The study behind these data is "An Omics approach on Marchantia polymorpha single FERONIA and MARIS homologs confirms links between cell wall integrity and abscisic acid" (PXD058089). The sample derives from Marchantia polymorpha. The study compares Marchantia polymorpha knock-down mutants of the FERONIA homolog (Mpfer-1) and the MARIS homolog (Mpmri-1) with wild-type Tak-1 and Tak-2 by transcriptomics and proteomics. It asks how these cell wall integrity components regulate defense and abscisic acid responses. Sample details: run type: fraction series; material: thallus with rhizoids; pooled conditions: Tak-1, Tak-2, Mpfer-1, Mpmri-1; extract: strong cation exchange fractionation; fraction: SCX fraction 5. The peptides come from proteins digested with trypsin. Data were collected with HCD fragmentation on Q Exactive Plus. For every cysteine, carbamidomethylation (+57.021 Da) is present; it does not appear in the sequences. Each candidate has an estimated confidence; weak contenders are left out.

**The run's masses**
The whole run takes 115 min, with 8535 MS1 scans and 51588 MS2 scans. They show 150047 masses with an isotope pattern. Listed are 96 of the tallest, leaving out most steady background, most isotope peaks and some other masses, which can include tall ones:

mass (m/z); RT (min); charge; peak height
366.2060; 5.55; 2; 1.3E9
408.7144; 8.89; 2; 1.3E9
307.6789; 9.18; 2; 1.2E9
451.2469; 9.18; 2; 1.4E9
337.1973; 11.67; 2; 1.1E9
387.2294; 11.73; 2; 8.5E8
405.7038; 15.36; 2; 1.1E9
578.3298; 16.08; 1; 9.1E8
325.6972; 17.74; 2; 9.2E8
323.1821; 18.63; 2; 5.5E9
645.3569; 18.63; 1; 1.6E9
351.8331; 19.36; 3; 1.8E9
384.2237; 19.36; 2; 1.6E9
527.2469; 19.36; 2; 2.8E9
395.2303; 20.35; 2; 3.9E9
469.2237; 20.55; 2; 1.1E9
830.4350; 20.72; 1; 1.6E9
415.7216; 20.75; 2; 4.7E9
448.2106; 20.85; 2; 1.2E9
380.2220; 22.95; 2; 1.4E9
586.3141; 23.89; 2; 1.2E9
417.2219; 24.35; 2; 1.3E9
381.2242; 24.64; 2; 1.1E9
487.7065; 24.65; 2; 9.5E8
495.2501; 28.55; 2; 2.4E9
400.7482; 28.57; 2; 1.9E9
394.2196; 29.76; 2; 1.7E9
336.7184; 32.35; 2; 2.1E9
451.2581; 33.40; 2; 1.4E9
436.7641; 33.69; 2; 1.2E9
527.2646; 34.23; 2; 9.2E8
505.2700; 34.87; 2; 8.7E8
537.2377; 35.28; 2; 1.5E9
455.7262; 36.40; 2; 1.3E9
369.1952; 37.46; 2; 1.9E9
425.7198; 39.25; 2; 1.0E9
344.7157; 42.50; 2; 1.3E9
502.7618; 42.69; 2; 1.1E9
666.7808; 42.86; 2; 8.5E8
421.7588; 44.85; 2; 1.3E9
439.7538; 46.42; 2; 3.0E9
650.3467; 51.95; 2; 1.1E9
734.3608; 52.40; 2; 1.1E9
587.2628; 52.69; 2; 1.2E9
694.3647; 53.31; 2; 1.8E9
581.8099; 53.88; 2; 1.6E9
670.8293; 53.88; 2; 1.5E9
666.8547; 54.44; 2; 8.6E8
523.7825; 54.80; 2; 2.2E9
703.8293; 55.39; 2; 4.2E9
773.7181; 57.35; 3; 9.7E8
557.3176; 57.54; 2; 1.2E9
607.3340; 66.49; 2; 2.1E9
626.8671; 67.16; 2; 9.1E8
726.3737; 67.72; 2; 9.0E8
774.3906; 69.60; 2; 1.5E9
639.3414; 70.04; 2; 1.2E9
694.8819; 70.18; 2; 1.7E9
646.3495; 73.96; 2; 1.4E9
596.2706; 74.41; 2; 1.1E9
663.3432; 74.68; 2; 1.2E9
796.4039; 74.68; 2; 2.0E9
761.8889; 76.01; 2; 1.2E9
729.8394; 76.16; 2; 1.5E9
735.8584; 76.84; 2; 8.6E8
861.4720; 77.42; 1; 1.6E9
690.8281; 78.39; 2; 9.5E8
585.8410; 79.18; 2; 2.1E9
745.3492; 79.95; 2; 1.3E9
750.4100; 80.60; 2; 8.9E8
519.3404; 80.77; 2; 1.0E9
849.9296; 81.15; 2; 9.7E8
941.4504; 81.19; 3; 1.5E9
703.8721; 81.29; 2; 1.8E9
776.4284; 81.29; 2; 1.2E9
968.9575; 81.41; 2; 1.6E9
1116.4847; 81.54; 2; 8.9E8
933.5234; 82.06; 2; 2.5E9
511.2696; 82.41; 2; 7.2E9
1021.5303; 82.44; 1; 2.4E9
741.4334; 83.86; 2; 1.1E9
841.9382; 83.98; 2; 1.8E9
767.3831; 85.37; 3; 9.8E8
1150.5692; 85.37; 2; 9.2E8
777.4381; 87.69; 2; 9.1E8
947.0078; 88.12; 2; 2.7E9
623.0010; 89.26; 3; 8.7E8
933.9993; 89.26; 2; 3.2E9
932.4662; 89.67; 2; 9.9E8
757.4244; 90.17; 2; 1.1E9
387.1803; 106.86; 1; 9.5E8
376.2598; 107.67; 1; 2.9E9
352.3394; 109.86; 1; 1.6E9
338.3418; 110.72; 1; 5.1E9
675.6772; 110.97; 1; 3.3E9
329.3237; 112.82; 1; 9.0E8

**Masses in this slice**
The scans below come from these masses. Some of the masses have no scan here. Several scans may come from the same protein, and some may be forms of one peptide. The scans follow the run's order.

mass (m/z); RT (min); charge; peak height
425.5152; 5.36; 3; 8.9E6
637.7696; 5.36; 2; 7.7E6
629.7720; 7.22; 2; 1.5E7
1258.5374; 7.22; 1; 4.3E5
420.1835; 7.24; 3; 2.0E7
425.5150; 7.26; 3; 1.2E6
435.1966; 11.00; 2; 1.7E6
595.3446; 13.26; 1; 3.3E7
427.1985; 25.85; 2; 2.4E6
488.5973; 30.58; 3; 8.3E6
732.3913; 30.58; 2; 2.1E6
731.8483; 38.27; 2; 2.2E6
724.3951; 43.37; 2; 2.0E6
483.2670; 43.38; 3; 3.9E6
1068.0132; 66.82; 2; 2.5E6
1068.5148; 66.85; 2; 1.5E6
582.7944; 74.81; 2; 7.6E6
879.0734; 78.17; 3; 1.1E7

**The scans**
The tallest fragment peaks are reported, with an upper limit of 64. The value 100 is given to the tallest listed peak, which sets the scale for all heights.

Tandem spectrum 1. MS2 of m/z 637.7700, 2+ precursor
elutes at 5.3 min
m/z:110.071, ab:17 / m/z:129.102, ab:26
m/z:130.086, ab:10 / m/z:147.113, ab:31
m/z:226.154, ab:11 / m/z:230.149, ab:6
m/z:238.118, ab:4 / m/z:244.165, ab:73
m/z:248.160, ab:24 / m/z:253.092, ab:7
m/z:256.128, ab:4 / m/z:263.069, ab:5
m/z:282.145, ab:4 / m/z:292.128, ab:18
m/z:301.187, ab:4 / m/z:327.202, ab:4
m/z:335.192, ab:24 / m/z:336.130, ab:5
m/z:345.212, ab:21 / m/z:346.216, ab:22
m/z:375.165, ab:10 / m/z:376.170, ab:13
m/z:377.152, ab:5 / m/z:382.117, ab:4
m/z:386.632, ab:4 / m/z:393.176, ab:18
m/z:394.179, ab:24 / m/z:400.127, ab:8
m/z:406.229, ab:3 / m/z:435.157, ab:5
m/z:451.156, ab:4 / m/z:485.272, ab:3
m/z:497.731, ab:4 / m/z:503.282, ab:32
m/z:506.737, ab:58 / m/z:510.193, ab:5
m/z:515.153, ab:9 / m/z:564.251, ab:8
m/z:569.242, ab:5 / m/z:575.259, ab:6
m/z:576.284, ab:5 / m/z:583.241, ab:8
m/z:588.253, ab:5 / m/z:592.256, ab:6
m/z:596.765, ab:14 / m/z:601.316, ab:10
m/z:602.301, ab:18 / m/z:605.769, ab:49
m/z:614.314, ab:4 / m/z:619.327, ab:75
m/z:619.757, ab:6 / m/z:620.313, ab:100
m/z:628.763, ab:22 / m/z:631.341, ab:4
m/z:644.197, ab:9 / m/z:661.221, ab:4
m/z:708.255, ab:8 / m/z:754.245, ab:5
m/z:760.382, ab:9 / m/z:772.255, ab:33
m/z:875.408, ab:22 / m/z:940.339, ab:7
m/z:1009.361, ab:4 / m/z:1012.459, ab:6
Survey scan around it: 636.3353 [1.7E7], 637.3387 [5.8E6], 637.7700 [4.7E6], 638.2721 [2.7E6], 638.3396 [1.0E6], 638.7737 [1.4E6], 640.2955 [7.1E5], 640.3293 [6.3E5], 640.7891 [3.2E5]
Putative peptide: M[+15.9949]DHDEQPASTK
Estimated confidence: 0.99
Annotated peaks:
y1 +K: 147.113
y2 +T: 248.160
y3 +S: 335.192
y4 +A: 406.229
y5 +P: 503.282
y6 +Q: 631.341
y7 +E: 760.382
y8 +D: 875.408
y9 +H: 1012.459
y9^2+: 506.737
y10^2+ +D: 564.251
b2 +M[+15.9949]D: 263.069
b3 +H: 400.127
b4 +D: 515.153
b5 +E: 644.197
b6 +Q: 772.255
b6^2+: 386.632
b7^2+ +P: 435.157
b8 +A: 940.339
y1-H2O: 129.102
y1-NH3: 130.086
y2-H2O: 230.149
y5-H2O: 485.272
y6-NH3: 614.314
y9-H2O^2+: 497.731
b3-CH4SO: 336.130
b3-H2O: 382.117
b4-CH4SO: 451.156
b6-CH4SO: 708.255
b6-H2O: 754.245
b9-H2O: 1009.361
precursor-CH4SO^2+: 605.769
precursor-H2O^2+: 628.763
int PAS-H2O: 238.118
int PAS: 256.128
int HDEQ: 510.193
immonium H: 110.071

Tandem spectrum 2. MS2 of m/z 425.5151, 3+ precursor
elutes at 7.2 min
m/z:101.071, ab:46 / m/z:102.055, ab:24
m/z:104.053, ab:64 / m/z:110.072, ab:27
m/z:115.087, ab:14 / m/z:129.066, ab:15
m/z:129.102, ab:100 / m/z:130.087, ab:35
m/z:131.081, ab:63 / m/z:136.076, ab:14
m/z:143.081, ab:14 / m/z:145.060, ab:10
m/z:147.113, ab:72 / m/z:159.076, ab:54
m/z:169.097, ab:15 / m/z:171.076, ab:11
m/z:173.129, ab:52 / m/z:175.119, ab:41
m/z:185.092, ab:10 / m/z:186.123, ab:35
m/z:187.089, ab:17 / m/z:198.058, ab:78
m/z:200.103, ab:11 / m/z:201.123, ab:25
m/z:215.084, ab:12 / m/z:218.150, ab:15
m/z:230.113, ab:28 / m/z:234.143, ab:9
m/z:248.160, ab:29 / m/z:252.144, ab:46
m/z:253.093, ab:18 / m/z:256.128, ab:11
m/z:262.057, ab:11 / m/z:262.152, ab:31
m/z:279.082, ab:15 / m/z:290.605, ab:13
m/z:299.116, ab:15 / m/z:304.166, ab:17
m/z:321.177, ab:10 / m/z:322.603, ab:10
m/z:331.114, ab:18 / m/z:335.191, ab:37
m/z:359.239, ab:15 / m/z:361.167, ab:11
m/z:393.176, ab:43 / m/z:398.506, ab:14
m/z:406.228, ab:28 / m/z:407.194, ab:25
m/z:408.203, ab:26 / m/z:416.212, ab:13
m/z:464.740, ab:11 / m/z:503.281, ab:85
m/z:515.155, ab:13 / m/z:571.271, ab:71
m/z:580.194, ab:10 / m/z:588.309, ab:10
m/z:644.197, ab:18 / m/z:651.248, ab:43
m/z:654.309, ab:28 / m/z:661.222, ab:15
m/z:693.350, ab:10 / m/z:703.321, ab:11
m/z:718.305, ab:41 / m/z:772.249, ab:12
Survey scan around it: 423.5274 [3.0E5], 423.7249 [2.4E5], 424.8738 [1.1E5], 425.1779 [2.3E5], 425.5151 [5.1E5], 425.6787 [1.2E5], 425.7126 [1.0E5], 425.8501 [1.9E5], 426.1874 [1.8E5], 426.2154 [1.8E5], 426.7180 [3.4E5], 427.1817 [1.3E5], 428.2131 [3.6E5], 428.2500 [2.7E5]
Same neutral mass as scan 1, at another charge, but 2 min later. The peaks in common include that scan's b4, b5, b6, y1, y2, y3, y4 and y5.
Putative peptide: M[+15.9949]DHDEQPASTK
Estimated confidence: 0.99
Annotated peaks:
y1 +K: 147.113
y2 +T: 248.160
y3 +S: 335.191
y4 +A: 406.228
y5 +P: 503.281
y5^2+: 252.144
b4: 515.155
b5 +E: 644.197
b5^2+: 322.603
b6 +Q: 772.249
y1-H2O: 129.102
y1-NH3: 130.087
b5-CH4SO: 580.194
int PAS: 256.128
immonium Q: 101.071
immonium E: 102.055
immonium M: 104.053
immonium H: 110.072

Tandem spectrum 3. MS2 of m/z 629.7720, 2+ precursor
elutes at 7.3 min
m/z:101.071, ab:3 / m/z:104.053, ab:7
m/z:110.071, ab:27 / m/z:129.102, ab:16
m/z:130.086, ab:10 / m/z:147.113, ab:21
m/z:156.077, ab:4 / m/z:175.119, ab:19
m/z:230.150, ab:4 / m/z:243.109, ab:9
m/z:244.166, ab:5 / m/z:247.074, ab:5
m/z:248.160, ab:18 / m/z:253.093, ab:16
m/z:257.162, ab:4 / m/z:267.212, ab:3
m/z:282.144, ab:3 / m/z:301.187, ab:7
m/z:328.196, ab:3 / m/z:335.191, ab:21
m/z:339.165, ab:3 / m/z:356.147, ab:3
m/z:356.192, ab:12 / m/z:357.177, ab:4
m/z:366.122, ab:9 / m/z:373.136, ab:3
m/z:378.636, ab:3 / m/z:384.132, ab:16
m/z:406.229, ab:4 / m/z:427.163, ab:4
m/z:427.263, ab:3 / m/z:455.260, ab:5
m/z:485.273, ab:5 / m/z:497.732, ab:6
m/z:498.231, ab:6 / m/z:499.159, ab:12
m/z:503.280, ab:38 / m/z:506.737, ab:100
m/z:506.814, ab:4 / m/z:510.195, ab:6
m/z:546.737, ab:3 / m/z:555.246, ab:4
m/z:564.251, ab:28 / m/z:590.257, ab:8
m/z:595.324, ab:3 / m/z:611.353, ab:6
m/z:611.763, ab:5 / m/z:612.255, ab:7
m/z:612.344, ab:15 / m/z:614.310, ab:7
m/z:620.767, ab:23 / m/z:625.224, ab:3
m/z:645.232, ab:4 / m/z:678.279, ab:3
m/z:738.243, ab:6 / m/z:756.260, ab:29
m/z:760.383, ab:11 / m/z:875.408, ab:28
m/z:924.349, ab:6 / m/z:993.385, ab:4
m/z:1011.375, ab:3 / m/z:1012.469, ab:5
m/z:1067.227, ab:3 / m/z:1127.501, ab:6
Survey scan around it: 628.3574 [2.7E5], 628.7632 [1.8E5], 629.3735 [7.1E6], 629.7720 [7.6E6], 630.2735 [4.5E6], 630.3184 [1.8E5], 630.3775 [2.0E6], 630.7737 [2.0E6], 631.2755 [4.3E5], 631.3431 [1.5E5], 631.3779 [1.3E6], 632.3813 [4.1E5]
Against scan 2, the neutral mass is about 15.99 Da lighter. Shared peaks include that scan's y1, y2, y3, y4 and y5. Shifted by that mass: that scan's b4 to 499.159, b6 to 756.260.
Putative peptide: MDHDEQPASTK
Estimated confidence: 0.99
Annotated peaks:
y1 +K: 147.113
y2 +T: 248.160
y3 +S: 335.191
y4 +A: 406.229
y5 +P: 503.280
y7 +EQ: 760.383
y8 +D: 875.408
y9 +H: 1012.469
y9^2+: 506.737
y10 +D: 1127.501
y10^2+: 564.251
b2 +MD: 247.074
b3 +H: 384.132
b4 +D: 499.159
b6 +EQ: 756.260
b6^2+: 378.636
b7^2+ +P: 427.163
b8 +A: 924.349
b9 +S: 1011.375
y1-H2O: 129.102
y1-NH3: 130.086
y2-H2O: 230.150
y5-H2O: 485.273
y6-NH3: 614.310
y9-H2O^2+: 497.732
y10-H2O^2+: 555.246
b3-H2O: 366.122
b6-H2O: 738.243
precursor-H2O^2+: 620.767
int DH: 253.093
int PAST: 357.177
int DEQ: 373.136
int HDEQ: 510.195
immonium Q: 101.071
immonium M: 104.053
immonium H: 110.071
y9-H2O^2+ M+1: 498.231

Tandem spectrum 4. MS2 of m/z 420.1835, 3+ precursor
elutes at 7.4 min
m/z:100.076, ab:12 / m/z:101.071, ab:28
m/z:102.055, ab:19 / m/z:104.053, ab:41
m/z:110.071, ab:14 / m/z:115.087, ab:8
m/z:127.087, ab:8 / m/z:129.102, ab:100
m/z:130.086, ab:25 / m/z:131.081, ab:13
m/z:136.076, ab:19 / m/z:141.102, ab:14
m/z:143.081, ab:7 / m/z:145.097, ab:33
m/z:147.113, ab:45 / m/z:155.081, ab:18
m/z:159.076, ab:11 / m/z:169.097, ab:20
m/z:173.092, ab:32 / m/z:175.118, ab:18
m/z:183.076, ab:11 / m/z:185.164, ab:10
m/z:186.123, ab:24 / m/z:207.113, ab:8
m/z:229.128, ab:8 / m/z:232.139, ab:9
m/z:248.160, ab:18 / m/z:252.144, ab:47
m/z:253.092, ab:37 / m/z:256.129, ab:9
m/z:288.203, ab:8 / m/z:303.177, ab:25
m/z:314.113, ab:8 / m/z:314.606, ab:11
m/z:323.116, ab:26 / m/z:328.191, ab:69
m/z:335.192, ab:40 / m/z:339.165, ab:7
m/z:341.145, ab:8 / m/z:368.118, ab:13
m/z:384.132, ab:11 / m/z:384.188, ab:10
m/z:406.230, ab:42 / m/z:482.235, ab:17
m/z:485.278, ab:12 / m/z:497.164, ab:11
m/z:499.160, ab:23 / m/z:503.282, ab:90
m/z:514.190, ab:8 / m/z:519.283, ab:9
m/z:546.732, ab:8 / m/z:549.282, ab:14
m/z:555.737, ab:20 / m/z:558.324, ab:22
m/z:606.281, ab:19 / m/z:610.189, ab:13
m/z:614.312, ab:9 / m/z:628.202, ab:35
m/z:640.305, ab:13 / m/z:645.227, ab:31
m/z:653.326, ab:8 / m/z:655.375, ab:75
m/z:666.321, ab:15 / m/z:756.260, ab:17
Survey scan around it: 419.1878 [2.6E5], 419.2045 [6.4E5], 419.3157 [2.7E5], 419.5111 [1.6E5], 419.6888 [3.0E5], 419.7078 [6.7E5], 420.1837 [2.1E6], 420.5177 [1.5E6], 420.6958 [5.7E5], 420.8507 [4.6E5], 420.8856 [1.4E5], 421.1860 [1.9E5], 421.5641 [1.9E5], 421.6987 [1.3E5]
Same neutral mass as scan 3, at another charge and at about the same time. Shared peaks include scan 3's b3, b4, b6, y1, y2, y3, y4 and y5.
Putative peptide: MDHDEQPASTK
Estimated confidence: 0.99
Annotated peaks:
y1 +K: 147.113
y2 +T: 248.160
y3 +S: 335.192
y4 +A: 406.230
y5 +P: 503.282
y5^2+: 252.144
b3 +MDH: 384.132
b4 +D: 499.160
b5 +E: 628.202
b5^2+: 314.606
b6 +Q: 756.260
y1-H2O: 129.102
y1-NH3: 130.086
y6-NH3: 614.312
y10-NH3^2+: 555.737
b5-H2O: 610.189
int PAS: 256.129
int DHD: 368.118
int QPAS: 384.188
int DHDE: 497.164
immonium Q: 101.071
immonium E: 102.055
immonium M: 104.053
immonium H: 110.071

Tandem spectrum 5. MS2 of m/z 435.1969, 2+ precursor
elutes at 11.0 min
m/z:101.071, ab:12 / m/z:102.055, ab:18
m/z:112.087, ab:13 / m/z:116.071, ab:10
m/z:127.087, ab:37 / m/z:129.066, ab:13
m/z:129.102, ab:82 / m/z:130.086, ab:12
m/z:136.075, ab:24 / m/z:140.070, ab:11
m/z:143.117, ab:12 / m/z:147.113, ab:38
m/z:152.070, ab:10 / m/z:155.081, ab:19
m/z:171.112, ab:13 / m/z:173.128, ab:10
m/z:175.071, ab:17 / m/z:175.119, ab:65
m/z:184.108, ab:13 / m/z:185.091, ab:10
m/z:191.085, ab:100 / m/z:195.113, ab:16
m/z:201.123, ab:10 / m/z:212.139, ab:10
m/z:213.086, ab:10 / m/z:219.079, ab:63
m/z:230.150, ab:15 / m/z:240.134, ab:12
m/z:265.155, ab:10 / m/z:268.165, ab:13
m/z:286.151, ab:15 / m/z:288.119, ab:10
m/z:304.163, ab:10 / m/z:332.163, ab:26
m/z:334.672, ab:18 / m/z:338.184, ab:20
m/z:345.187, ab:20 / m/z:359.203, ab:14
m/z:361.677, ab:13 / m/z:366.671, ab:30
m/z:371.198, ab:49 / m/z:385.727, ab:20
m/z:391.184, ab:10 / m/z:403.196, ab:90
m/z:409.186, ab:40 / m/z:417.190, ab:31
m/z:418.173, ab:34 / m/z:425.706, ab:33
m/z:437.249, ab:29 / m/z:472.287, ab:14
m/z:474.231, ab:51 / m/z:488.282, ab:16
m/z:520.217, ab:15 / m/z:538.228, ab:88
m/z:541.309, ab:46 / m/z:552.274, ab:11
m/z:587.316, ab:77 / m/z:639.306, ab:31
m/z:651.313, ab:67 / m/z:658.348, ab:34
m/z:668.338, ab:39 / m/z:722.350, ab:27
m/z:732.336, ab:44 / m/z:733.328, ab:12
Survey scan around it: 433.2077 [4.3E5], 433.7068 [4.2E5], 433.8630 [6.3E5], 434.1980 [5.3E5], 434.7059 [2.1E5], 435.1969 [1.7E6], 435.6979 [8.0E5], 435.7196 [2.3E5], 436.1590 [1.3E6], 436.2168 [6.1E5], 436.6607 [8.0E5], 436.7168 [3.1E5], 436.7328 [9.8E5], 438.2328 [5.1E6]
Putative peptide: M[+15.9949]ALESM[+15.9949]R
Estimated confidence: 0.99
Annotated peaks:
y1 +R: 175.119
y3 +SM[+15.9949]: 409.186
y4 +E: 538.228
y5 +L: 651.313
y6 +A: 722.350
y6^2+: 361.677
b2 +M[+15.9949]A: 219.079
b3 +L: 332.163
y3-CH4SO: 345.187
y4-CH4SO: 474.231
y4-H2O: 520.217
y5-CH4SO: 587.316
y6-CH4SO: 658.348
b2-CH4SO: 155.081
b3-CH4SO: 268.165
a2: 191.085
precursor-CH4SO^2+: 403.196
immonium E: 102.055
immonium R-NH3: 112.087

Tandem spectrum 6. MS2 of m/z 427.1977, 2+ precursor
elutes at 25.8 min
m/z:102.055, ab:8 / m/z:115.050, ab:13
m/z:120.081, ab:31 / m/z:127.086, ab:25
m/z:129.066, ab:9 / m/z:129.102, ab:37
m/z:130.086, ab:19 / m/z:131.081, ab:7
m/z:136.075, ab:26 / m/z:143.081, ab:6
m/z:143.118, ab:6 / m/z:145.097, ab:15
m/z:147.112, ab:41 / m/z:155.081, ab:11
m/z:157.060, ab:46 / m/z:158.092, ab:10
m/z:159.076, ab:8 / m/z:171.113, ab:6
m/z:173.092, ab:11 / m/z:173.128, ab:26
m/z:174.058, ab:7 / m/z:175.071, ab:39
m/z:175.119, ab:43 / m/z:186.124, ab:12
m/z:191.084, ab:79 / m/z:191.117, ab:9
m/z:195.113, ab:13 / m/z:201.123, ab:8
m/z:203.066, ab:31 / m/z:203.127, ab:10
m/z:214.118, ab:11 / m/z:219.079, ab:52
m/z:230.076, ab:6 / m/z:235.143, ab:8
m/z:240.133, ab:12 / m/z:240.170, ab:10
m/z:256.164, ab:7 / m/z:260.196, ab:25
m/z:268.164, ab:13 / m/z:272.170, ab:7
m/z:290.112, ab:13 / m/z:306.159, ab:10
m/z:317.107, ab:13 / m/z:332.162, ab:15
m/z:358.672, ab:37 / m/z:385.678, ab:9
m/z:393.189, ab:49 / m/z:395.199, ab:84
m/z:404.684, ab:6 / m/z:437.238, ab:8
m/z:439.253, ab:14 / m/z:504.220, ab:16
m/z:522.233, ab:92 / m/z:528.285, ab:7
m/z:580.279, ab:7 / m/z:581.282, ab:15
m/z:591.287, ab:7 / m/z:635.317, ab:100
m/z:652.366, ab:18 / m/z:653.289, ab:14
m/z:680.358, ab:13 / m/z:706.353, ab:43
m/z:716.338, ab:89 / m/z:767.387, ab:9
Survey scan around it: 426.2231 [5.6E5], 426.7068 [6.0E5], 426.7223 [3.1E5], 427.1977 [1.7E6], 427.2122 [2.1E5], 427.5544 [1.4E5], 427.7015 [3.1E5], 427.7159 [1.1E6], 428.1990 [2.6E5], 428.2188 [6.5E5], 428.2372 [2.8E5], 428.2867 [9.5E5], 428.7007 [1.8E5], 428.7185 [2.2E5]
Relative to scan 5, the neutral mass is about 16.00 Da lighter. Shared peaks include scan 5's b2, b3 and y1. Moved by the same mass: scan 5's y3 to 393.189, y4 to 522.233, y5 to 635.317, y6 to 706.353.
Putative peptide: M[+15.9949]ALESMR
Estimated confidence: 0.99
Annotated peaks:
y1 +R: 175.119
y2 +M: 306.159
y3 +S: 393.189
y4 +E: 522.233
y5 +L: 635.317
y6 +A: 706.353
b2 +M[+15.9949]A: 219.079
b3 +L: 332.162
y1-NH3: 158.092
y4-H2O: 504.220
b2-CH4SO: 155.081
b3-CH4SO: 268.164
a2: 191.084
precursor-CH4SO^2+: 395.199
immonium E: 102.055

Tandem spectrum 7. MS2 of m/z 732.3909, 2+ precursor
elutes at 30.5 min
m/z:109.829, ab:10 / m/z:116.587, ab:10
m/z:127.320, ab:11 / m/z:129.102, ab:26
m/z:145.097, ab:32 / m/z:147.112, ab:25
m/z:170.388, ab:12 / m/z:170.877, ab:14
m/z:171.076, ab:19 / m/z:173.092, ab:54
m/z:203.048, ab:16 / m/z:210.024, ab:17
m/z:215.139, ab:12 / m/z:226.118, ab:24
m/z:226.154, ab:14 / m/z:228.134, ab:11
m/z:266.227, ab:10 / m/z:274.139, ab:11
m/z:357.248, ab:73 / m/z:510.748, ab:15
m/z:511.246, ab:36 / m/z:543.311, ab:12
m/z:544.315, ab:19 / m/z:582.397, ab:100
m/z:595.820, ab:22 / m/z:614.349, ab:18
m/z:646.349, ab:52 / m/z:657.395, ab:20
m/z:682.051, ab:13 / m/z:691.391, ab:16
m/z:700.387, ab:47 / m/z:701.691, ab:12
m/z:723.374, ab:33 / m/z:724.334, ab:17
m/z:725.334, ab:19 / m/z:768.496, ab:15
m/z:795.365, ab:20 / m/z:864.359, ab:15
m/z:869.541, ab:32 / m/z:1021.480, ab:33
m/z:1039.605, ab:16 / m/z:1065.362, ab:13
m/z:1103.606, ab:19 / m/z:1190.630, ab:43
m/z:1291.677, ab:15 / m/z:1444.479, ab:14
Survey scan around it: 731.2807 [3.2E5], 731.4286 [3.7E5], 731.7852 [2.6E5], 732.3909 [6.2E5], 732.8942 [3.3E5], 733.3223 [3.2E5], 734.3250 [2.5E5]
Putative peptide: TATSSM[+15.9949]TSVPKPLK
Estimated confidence: 0.99
Annotated peaks:
y1 +K: 147.112
y3 +PL: 357.248
y5 +PK: 582.397
y7 +SV: 768.496
y8 +T: 869.541
y10 +SM[+15.9949]: 1103.606
y11 +S: 1190.630
y11^2+: 595.820
y12 +T: 1291.677
y12^2+: 646.349
b2 +TA: 173.092
b3 +T: 274.139
y1-H2O: 129.102
y10-CH4SO: 1039.605
y10-H2O^2+: 543.311
y12-CH4SO^2+: 614.349
a2: 145.097
precursor-CH4SO^2+: 700.387
precursor-H2O^2+: 723.374
int PK: 226.154

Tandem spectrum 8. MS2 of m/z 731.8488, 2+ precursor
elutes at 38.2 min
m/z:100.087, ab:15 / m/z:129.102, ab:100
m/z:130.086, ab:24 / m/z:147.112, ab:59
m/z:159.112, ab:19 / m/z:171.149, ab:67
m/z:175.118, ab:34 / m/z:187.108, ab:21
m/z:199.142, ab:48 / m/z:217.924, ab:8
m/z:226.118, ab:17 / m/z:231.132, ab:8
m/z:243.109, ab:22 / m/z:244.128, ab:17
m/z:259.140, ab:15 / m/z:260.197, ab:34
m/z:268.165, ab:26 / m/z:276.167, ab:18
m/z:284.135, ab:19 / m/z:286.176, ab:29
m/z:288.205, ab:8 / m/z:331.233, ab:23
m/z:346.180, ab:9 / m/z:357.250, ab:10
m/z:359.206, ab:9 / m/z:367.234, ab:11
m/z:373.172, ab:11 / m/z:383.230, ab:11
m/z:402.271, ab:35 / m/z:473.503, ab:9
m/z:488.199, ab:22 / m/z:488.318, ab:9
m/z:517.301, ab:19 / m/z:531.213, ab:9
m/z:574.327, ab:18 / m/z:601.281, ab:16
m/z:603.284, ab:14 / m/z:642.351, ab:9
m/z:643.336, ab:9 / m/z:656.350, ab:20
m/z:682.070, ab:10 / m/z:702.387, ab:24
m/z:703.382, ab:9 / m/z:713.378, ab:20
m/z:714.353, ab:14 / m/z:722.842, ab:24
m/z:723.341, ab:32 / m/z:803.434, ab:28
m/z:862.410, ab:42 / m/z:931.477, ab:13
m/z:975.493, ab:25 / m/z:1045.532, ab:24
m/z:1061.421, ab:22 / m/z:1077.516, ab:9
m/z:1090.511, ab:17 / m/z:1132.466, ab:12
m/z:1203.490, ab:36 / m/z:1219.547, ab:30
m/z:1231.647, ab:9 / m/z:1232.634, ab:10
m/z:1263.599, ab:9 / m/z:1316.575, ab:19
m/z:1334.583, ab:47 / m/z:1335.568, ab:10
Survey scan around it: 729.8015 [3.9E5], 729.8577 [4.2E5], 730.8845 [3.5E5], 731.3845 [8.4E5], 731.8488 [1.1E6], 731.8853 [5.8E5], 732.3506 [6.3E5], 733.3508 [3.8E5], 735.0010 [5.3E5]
Putative peptide: KDEDLSEEDAALK
Estimated confidence: 0.99
Annotated peaks:
y1 +K: 147.112
y2 +L: 260.197
y3 +A: 331.233
y4 +A: 402.271
y5 +D: 517.301
y8 +SEE: 862.410
y9 +L: 975.493
y10 +D: 1090.511
y11 +E: 1219.547
y12 +D: 1334.583
b2 +KD: 244.128
b3 +E: 373.172
b4 +D: 488.199
b5 +L: 601.281
b9: 1061.421
b9^2+: 531.213
b10 +A: 1132.466
b11 +A: 1203.490
b12 +L: 1316.575
y1-H2O: 129.102
y1-NH3: 130.086
b2-H2O: 226.118
precursor-H2O^2+: 722.842
precursor-NH3^2+: 723.341

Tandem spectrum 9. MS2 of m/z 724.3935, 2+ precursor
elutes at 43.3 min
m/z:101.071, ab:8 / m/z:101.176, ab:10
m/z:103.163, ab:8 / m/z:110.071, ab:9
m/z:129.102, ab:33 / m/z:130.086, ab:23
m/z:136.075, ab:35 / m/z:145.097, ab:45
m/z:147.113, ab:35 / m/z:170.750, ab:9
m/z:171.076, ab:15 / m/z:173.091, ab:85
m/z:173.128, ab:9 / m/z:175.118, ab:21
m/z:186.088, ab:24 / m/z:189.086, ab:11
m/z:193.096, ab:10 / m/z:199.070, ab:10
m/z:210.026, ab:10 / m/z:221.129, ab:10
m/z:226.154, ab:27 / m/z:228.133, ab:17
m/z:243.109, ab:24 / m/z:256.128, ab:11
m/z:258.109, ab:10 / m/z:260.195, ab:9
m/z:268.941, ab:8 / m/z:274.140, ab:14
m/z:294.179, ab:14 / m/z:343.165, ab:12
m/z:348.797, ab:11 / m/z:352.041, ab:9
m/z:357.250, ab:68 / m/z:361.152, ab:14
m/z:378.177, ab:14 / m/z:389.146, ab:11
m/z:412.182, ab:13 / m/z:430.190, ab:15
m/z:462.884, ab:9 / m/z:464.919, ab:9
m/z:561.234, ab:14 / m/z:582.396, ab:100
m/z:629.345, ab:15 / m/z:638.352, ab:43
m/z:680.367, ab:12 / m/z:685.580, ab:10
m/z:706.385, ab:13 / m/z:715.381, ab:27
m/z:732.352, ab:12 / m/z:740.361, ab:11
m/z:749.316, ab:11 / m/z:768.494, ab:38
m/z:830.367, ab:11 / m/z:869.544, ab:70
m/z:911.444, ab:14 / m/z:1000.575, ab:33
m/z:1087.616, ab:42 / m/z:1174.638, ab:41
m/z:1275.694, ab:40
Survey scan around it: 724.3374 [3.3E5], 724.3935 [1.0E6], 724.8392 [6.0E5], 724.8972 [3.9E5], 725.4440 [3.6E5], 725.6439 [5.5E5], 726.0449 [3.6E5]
Compared with scan 7, the neutral mass is about 15.99 Da lighter. Recurring here: that scan's b2, b3, y1, y3, y5, y7 and y8. Moved by the same mass, divided by the ion's charge: scan 7's y10 to 1087.616, y11 to 1174.638, y12 to 1275.694, y12^2+ to 638.352.
Putative peptide: TATSSMTSVPKPLK
Estimated confidence: 0.99
Annotated peaks:
y1 +K: 147.113
y2 +L: 260.195
y3 +P: 357.250
y5 +PK: 582.396
y7 +SV: 768.494
y8 +T: 869.544
y9 +M: 1000.575
y10 +S: 1087.616
y11 +S: 1174.638
y12 +T: 1275.694
y12^2+: 638.352
b2 +TA: 173.091
b3 +T: 274.140
y1-H2O: 129.102
y1-NH3: 130.086
y12-H2O^2+: 629.345
b3-H2O: 256.128
b4-H2O: 343.165
b5-H2O: 430.190
b6-H2O: 561.234
b8-H2O: 749.316
a2: 145.097
precursor-H2O^2+: 715.381
int TS-H2O: 171.076
int TS: 189.086
int PK: 226.154

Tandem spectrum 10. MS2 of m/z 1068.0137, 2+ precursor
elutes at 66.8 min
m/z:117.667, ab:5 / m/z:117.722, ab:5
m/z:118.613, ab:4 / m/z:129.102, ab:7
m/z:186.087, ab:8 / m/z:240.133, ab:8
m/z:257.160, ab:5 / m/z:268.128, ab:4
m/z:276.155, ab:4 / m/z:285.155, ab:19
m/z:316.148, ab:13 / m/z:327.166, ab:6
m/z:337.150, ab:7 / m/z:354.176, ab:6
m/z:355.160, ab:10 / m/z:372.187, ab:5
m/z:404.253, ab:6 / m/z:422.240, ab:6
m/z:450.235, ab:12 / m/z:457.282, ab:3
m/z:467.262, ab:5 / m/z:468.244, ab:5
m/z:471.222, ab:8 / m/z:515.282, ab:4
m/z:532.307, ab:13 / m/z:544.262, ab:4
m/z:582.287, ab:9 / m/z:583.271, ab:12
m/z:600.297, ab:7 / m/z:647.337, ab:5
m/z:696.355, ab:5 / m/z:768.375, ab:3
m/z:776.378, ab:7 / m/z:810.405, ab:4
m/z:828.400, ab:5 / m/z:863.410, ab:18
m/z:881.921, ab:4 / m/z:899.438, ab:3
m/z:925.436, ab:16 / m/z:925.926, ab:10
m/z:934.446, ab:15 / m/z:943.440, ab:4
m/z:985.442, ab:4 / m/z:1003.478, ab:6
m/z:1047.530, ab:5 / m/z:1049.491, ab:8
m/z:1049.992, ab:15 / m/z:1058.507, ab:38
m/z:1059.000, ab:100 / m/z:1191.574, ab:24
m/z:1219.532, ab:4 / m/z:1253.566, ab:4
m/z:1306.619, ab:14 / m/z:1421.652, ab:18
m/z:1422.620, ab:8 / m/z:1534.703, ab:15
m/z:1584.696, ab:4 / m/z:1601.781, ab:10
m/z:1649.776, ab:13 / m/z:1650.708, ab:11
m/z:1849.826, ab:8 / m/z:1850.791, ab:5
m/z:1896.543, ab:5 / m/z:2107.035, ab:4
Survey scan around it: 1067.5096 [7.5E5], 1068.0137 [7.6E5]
Putative peptide: QGVSLDLDDGSLASEDQKEK via the M+1 peak
Estimated confidence: 0.99
Annotated peaks:
y2 +EK: 276.155
y3 +K: 404.253
y4 +Q: 532.307
y5 +D: 647.337
y6 +E: 776.378
y7 +S: 863.410
y8 +A: 934.446
y9 +L: 1047.530
y11 +GS: 1191.574
y12 +D: 1306.619
y13 +D: 1421.652
y14 +L: 1534.703
y16^2+ +LD: 881.921
y17^2+ +S: 925.436
y19^2+ +GV: 1003.478
b2 +QG: 186.087
b3 +V: 285.155
b4 +S: 372.187
b6 +LD: 600.297
b8 +LD: 828.400
b9 +D: 943.440
y1-H2O: 129.102
y4-NH3: 515.282
b3-NH3: 268.128
b4-H2O: 354.176
b4-NH3: 355.160
b5-H2O: 467.262
b5-NH3: 468.244
b6-H2O: 582.287
b6-NH3: 583.271
b7-NH3: 696.355
b8-H2O: 810.405
b16-H2O: 1584.696
b19-H2O^2+: 985.442
a3: 257.160
precursor-H2O^2+: 1058.507
precursor-NH3^2+: 1059.000
int SLD: 316.148

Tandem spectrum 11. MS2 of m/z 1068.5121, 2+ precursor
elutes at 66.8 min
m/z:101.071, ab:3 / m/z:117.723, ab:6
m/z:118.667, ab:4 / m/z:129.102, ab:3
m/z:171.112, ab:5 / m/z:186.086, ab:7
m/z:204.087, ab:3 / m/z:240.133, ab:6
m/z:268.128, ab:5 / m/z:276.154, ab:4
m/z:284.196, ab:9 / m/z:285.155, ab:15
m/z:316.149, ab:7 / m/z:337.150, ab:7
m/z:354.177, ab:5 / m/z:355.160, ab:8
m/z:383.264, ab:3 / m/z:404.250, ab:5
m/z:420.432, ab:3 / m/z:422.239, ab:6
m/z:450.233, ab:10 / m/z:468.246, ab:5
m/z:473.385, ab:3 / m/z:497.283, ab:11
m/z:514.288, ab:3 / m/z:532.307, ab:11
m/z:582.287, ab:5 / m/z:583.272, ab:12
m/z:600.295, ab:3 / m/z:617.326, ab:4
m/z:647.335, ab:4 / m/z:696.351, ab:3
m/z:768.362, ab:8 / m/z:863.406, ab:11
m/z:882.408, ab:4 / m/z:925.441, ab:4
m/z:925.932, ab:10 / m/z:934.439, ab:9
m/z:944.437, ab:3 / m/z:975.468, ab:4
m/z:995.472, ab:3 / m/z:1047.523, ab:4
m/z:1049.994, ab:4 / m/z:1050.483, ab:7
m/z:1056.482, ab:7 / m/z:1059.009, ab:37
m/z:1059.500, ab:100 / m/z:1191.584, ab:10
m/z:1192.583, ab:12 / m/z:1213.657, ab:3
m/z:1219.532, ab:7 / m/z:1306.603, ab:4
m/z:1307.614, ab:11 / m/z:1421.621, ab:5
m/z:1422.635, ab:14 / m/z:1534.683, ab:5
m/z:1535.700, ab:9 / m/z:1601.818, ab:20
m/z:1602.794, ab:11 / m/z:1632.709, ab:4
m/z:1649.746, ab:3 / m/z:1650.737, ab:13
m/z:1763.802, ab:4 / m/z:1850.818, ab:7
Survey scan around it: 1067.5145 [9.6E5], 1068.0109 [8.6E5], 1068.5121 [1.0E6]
Putative peptide: QGVSLDLDDGSLASEDQKEK via the M+2 peak
Estimated confidence: 0.99
Annotated peaks:
y2 +EK: 276.154
y3 +K: 404.250
y4 +Q: 532.307
y5 +D: 647.335
y7 +SE: 863.406
y8 +A: 934.439
y9 +L: 1047.523
y11 +GS: 1191.584
y12 +D: 1306.603
y13 +D: 1421.621
y15 +DL: 1649.746
y17^2+ +SL: 925.441
b2 +QG: 186.086
b3 +V: 285.155
b6 +SLD: 600.295
y1-H2O: 129.102
y15-NH3: 1632.709
b3-NH3: 268.128
b4-H2O: 354.177
b4-NH3: 355.160
b5-NH3: 468.246
b6-H2O: 582.287
b6-NH3: 583.272
b7-NH3: 696.351
a1: 101.071
precursor-NH3^2+: 1059.009
int SLD: 316.149
y11 M+1: 1192.583
y12 M+1: 1307.614
y13 M+1: 1422.635
y15 M+1: 1650.737

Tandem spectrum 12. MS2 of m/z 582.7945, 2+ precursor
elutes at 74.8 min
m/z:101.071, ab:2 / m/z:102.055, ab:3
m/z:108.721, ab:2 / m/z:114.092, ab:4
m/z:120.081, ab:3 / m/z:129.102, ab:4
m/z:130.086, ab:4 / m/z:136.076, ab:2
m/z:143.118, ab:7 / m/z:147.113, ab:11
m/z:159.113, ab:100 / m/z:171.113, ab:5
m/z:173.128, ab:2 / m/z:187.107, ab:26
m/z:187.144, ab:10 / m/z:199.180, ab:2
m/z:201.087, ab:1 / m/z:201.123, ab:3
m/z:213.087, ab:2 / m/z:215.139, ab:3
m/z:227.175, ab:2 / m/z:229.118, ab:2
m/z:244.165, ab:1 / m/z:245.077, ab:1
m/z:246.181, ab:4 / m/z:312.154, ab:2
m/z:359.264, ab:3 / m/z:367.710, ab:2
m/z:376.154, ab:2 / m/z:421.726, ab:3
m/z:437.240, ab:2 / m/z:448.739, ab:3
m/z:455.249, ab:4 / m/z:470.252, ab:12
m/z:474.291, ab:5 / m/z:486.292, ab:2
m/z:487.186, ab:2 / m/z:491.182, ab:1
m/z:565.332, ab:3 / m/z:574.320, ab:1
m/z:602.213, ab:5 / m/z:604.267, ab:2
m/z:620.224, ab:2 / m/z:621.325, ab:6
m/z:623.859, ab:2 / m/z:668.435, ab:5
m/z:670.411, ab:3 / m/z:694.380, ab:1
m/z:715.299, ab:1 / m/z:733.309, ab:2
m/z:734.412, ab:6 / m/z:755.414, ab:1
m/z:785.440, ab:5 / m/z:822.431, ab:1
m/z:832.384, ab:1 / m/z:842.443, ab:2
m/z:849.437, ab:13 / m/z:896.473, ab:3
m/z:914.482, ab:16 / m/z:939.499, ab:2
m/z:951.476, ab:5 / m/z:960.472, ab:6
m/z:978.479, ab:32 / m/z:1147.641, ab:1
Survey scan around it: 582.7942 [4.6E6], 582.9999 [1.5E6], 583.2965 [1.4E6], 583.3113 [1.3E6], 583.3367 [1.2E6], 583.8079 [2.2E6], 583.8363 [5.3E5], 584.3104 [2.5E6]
Putative peptide: SVEDLM[+15.9949]DLVK
Estimated confidence: 0.99
Annotated peaks:
y1 +K: 147.113
y2 +V: 246.181
y3 +L: 359.264
y4 +D: 474.291
y5 +M[+15.9949]: 621.325
y6 +L: 734.412
y6^2+: 367.710
y7 +D: 849.437
y8 +E: 978.479
b2 +SV: 187.107
y1-H2O: 129.102
y1-NH3: 130.086
y6-CH4SO: 670.411
y7-CH4SO: 785.440
y8-CH4SO: 914.482
y8-H2O: 960.472
a2: 159.113
int VE-CO: 201.123
int VE: 229.118
int ED: 245.077
int DLM[+15.9949]: 376.154
int DLM[+15.9949]D: 491.182
immonium E: 102.055

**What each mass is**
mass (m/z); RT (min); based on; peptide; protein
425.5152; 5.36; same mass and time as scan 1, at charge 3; M[+15.9949]DHDEQPASTK; 26S proteasome non-ATPase regulatory subunit 2 homolog (A0AAF6BFT4)
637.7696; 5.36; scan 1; M[+15.9949]DHDEQPASTK; 26S proteasome non-ATPase regulatory subunit 2 homolog (A0AAF6BFT4)
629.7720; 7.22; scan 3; MDHDEQPASTK; 26S proteasome non-ATPase regulatory subunit 2 homolog (A0AAF6BFT4)
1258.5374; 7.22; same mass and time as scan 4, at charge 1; MDHDEQPASTK; 26S proteasome non-ATPase regulatory subunit 2 homolog (A0AAF6BFT4)
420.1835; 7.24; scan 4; MDHDEQPASTK; 26S proteasome non-ATPase regulatory subunit 2 homolog (A0AAF6BFT4)
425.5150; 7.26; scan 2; M[+15.9949]DHDEQPASTK; 26S proteasome non-ATPase regulatory subunit 2 homolog (A0AAF6BFT4)
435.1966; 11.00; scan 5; M[+15.9949]ALESM[+15.9949]R; 26S proteasome non-ATPase regulatory subunit 2 homolog (A0AAF6BFT4)
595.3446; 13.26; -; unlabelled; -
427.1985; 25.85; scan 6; M[+15.9949]ALESMR; 26S proteasome non-ATPase regulatory subunit 2 homolog (A0AAF6BFT4)
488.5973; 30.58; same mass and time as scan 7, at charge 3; TATSSM[+15.9949]TSVPKPLK; 26S proteasome non-ATPase regulatory subunit 2 homolog (A0AAF6BFT4)
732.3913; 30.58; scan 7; TATSSM[+15.9949]TSVPKPLK; 26S proteasome non-ATPase regulatory subunit 2 homolog (A0AAF6BFT4)
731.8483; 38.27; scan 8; KDEDLSEEDAALK; 26S proteasome non-ATPase regulatory subunit 2 homolog (A0AAF6BFT4)
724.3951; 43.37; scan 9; TATSSMTSVPKPLK; 26S proteasome non-ATPase regulatory subunit 2 homolog (A0AAF6BFT4)
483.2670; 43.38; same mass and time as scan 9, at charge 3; TATSSMTSVPKPLK; 26S proteasome non-ATPase regulatory subunit 2 homolog (A0AAF6BFT4)
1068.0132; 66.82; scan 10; QGVSLDLDDGSLASEDQKEK via the M+1 peak; 26S proteasome non-ATPase regulatory subunit 2 homolog (A0AAF6BFT4)
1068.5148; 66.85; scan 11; QGVSLDLDDGSLASEDQKEK via the M+2 peak; 26S proteasome non-ATPase regulatory subunit 2 homolog (A0AAF6BFT4)
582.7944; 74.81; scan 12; SVEDLM[+15.9949]DLVK; 26S proteasome non-ATPase regulatory subunit 2 homolog (A0AAF6BFT4)
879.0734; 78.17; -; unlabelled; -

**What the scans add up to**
- Scans 1, 2, 3, 4, 5, 6, 7, 8, 9, 10, 11 and 12: 6 peptides of 26S proteasome non-ATPase regulatory subunit 2 homolog (Mp_5g07110, A0AAF6BFT4). These scans cover residues 15-25, 42-54, 74-80, 85-98, 182-191 and 303-322 of its 904 residues.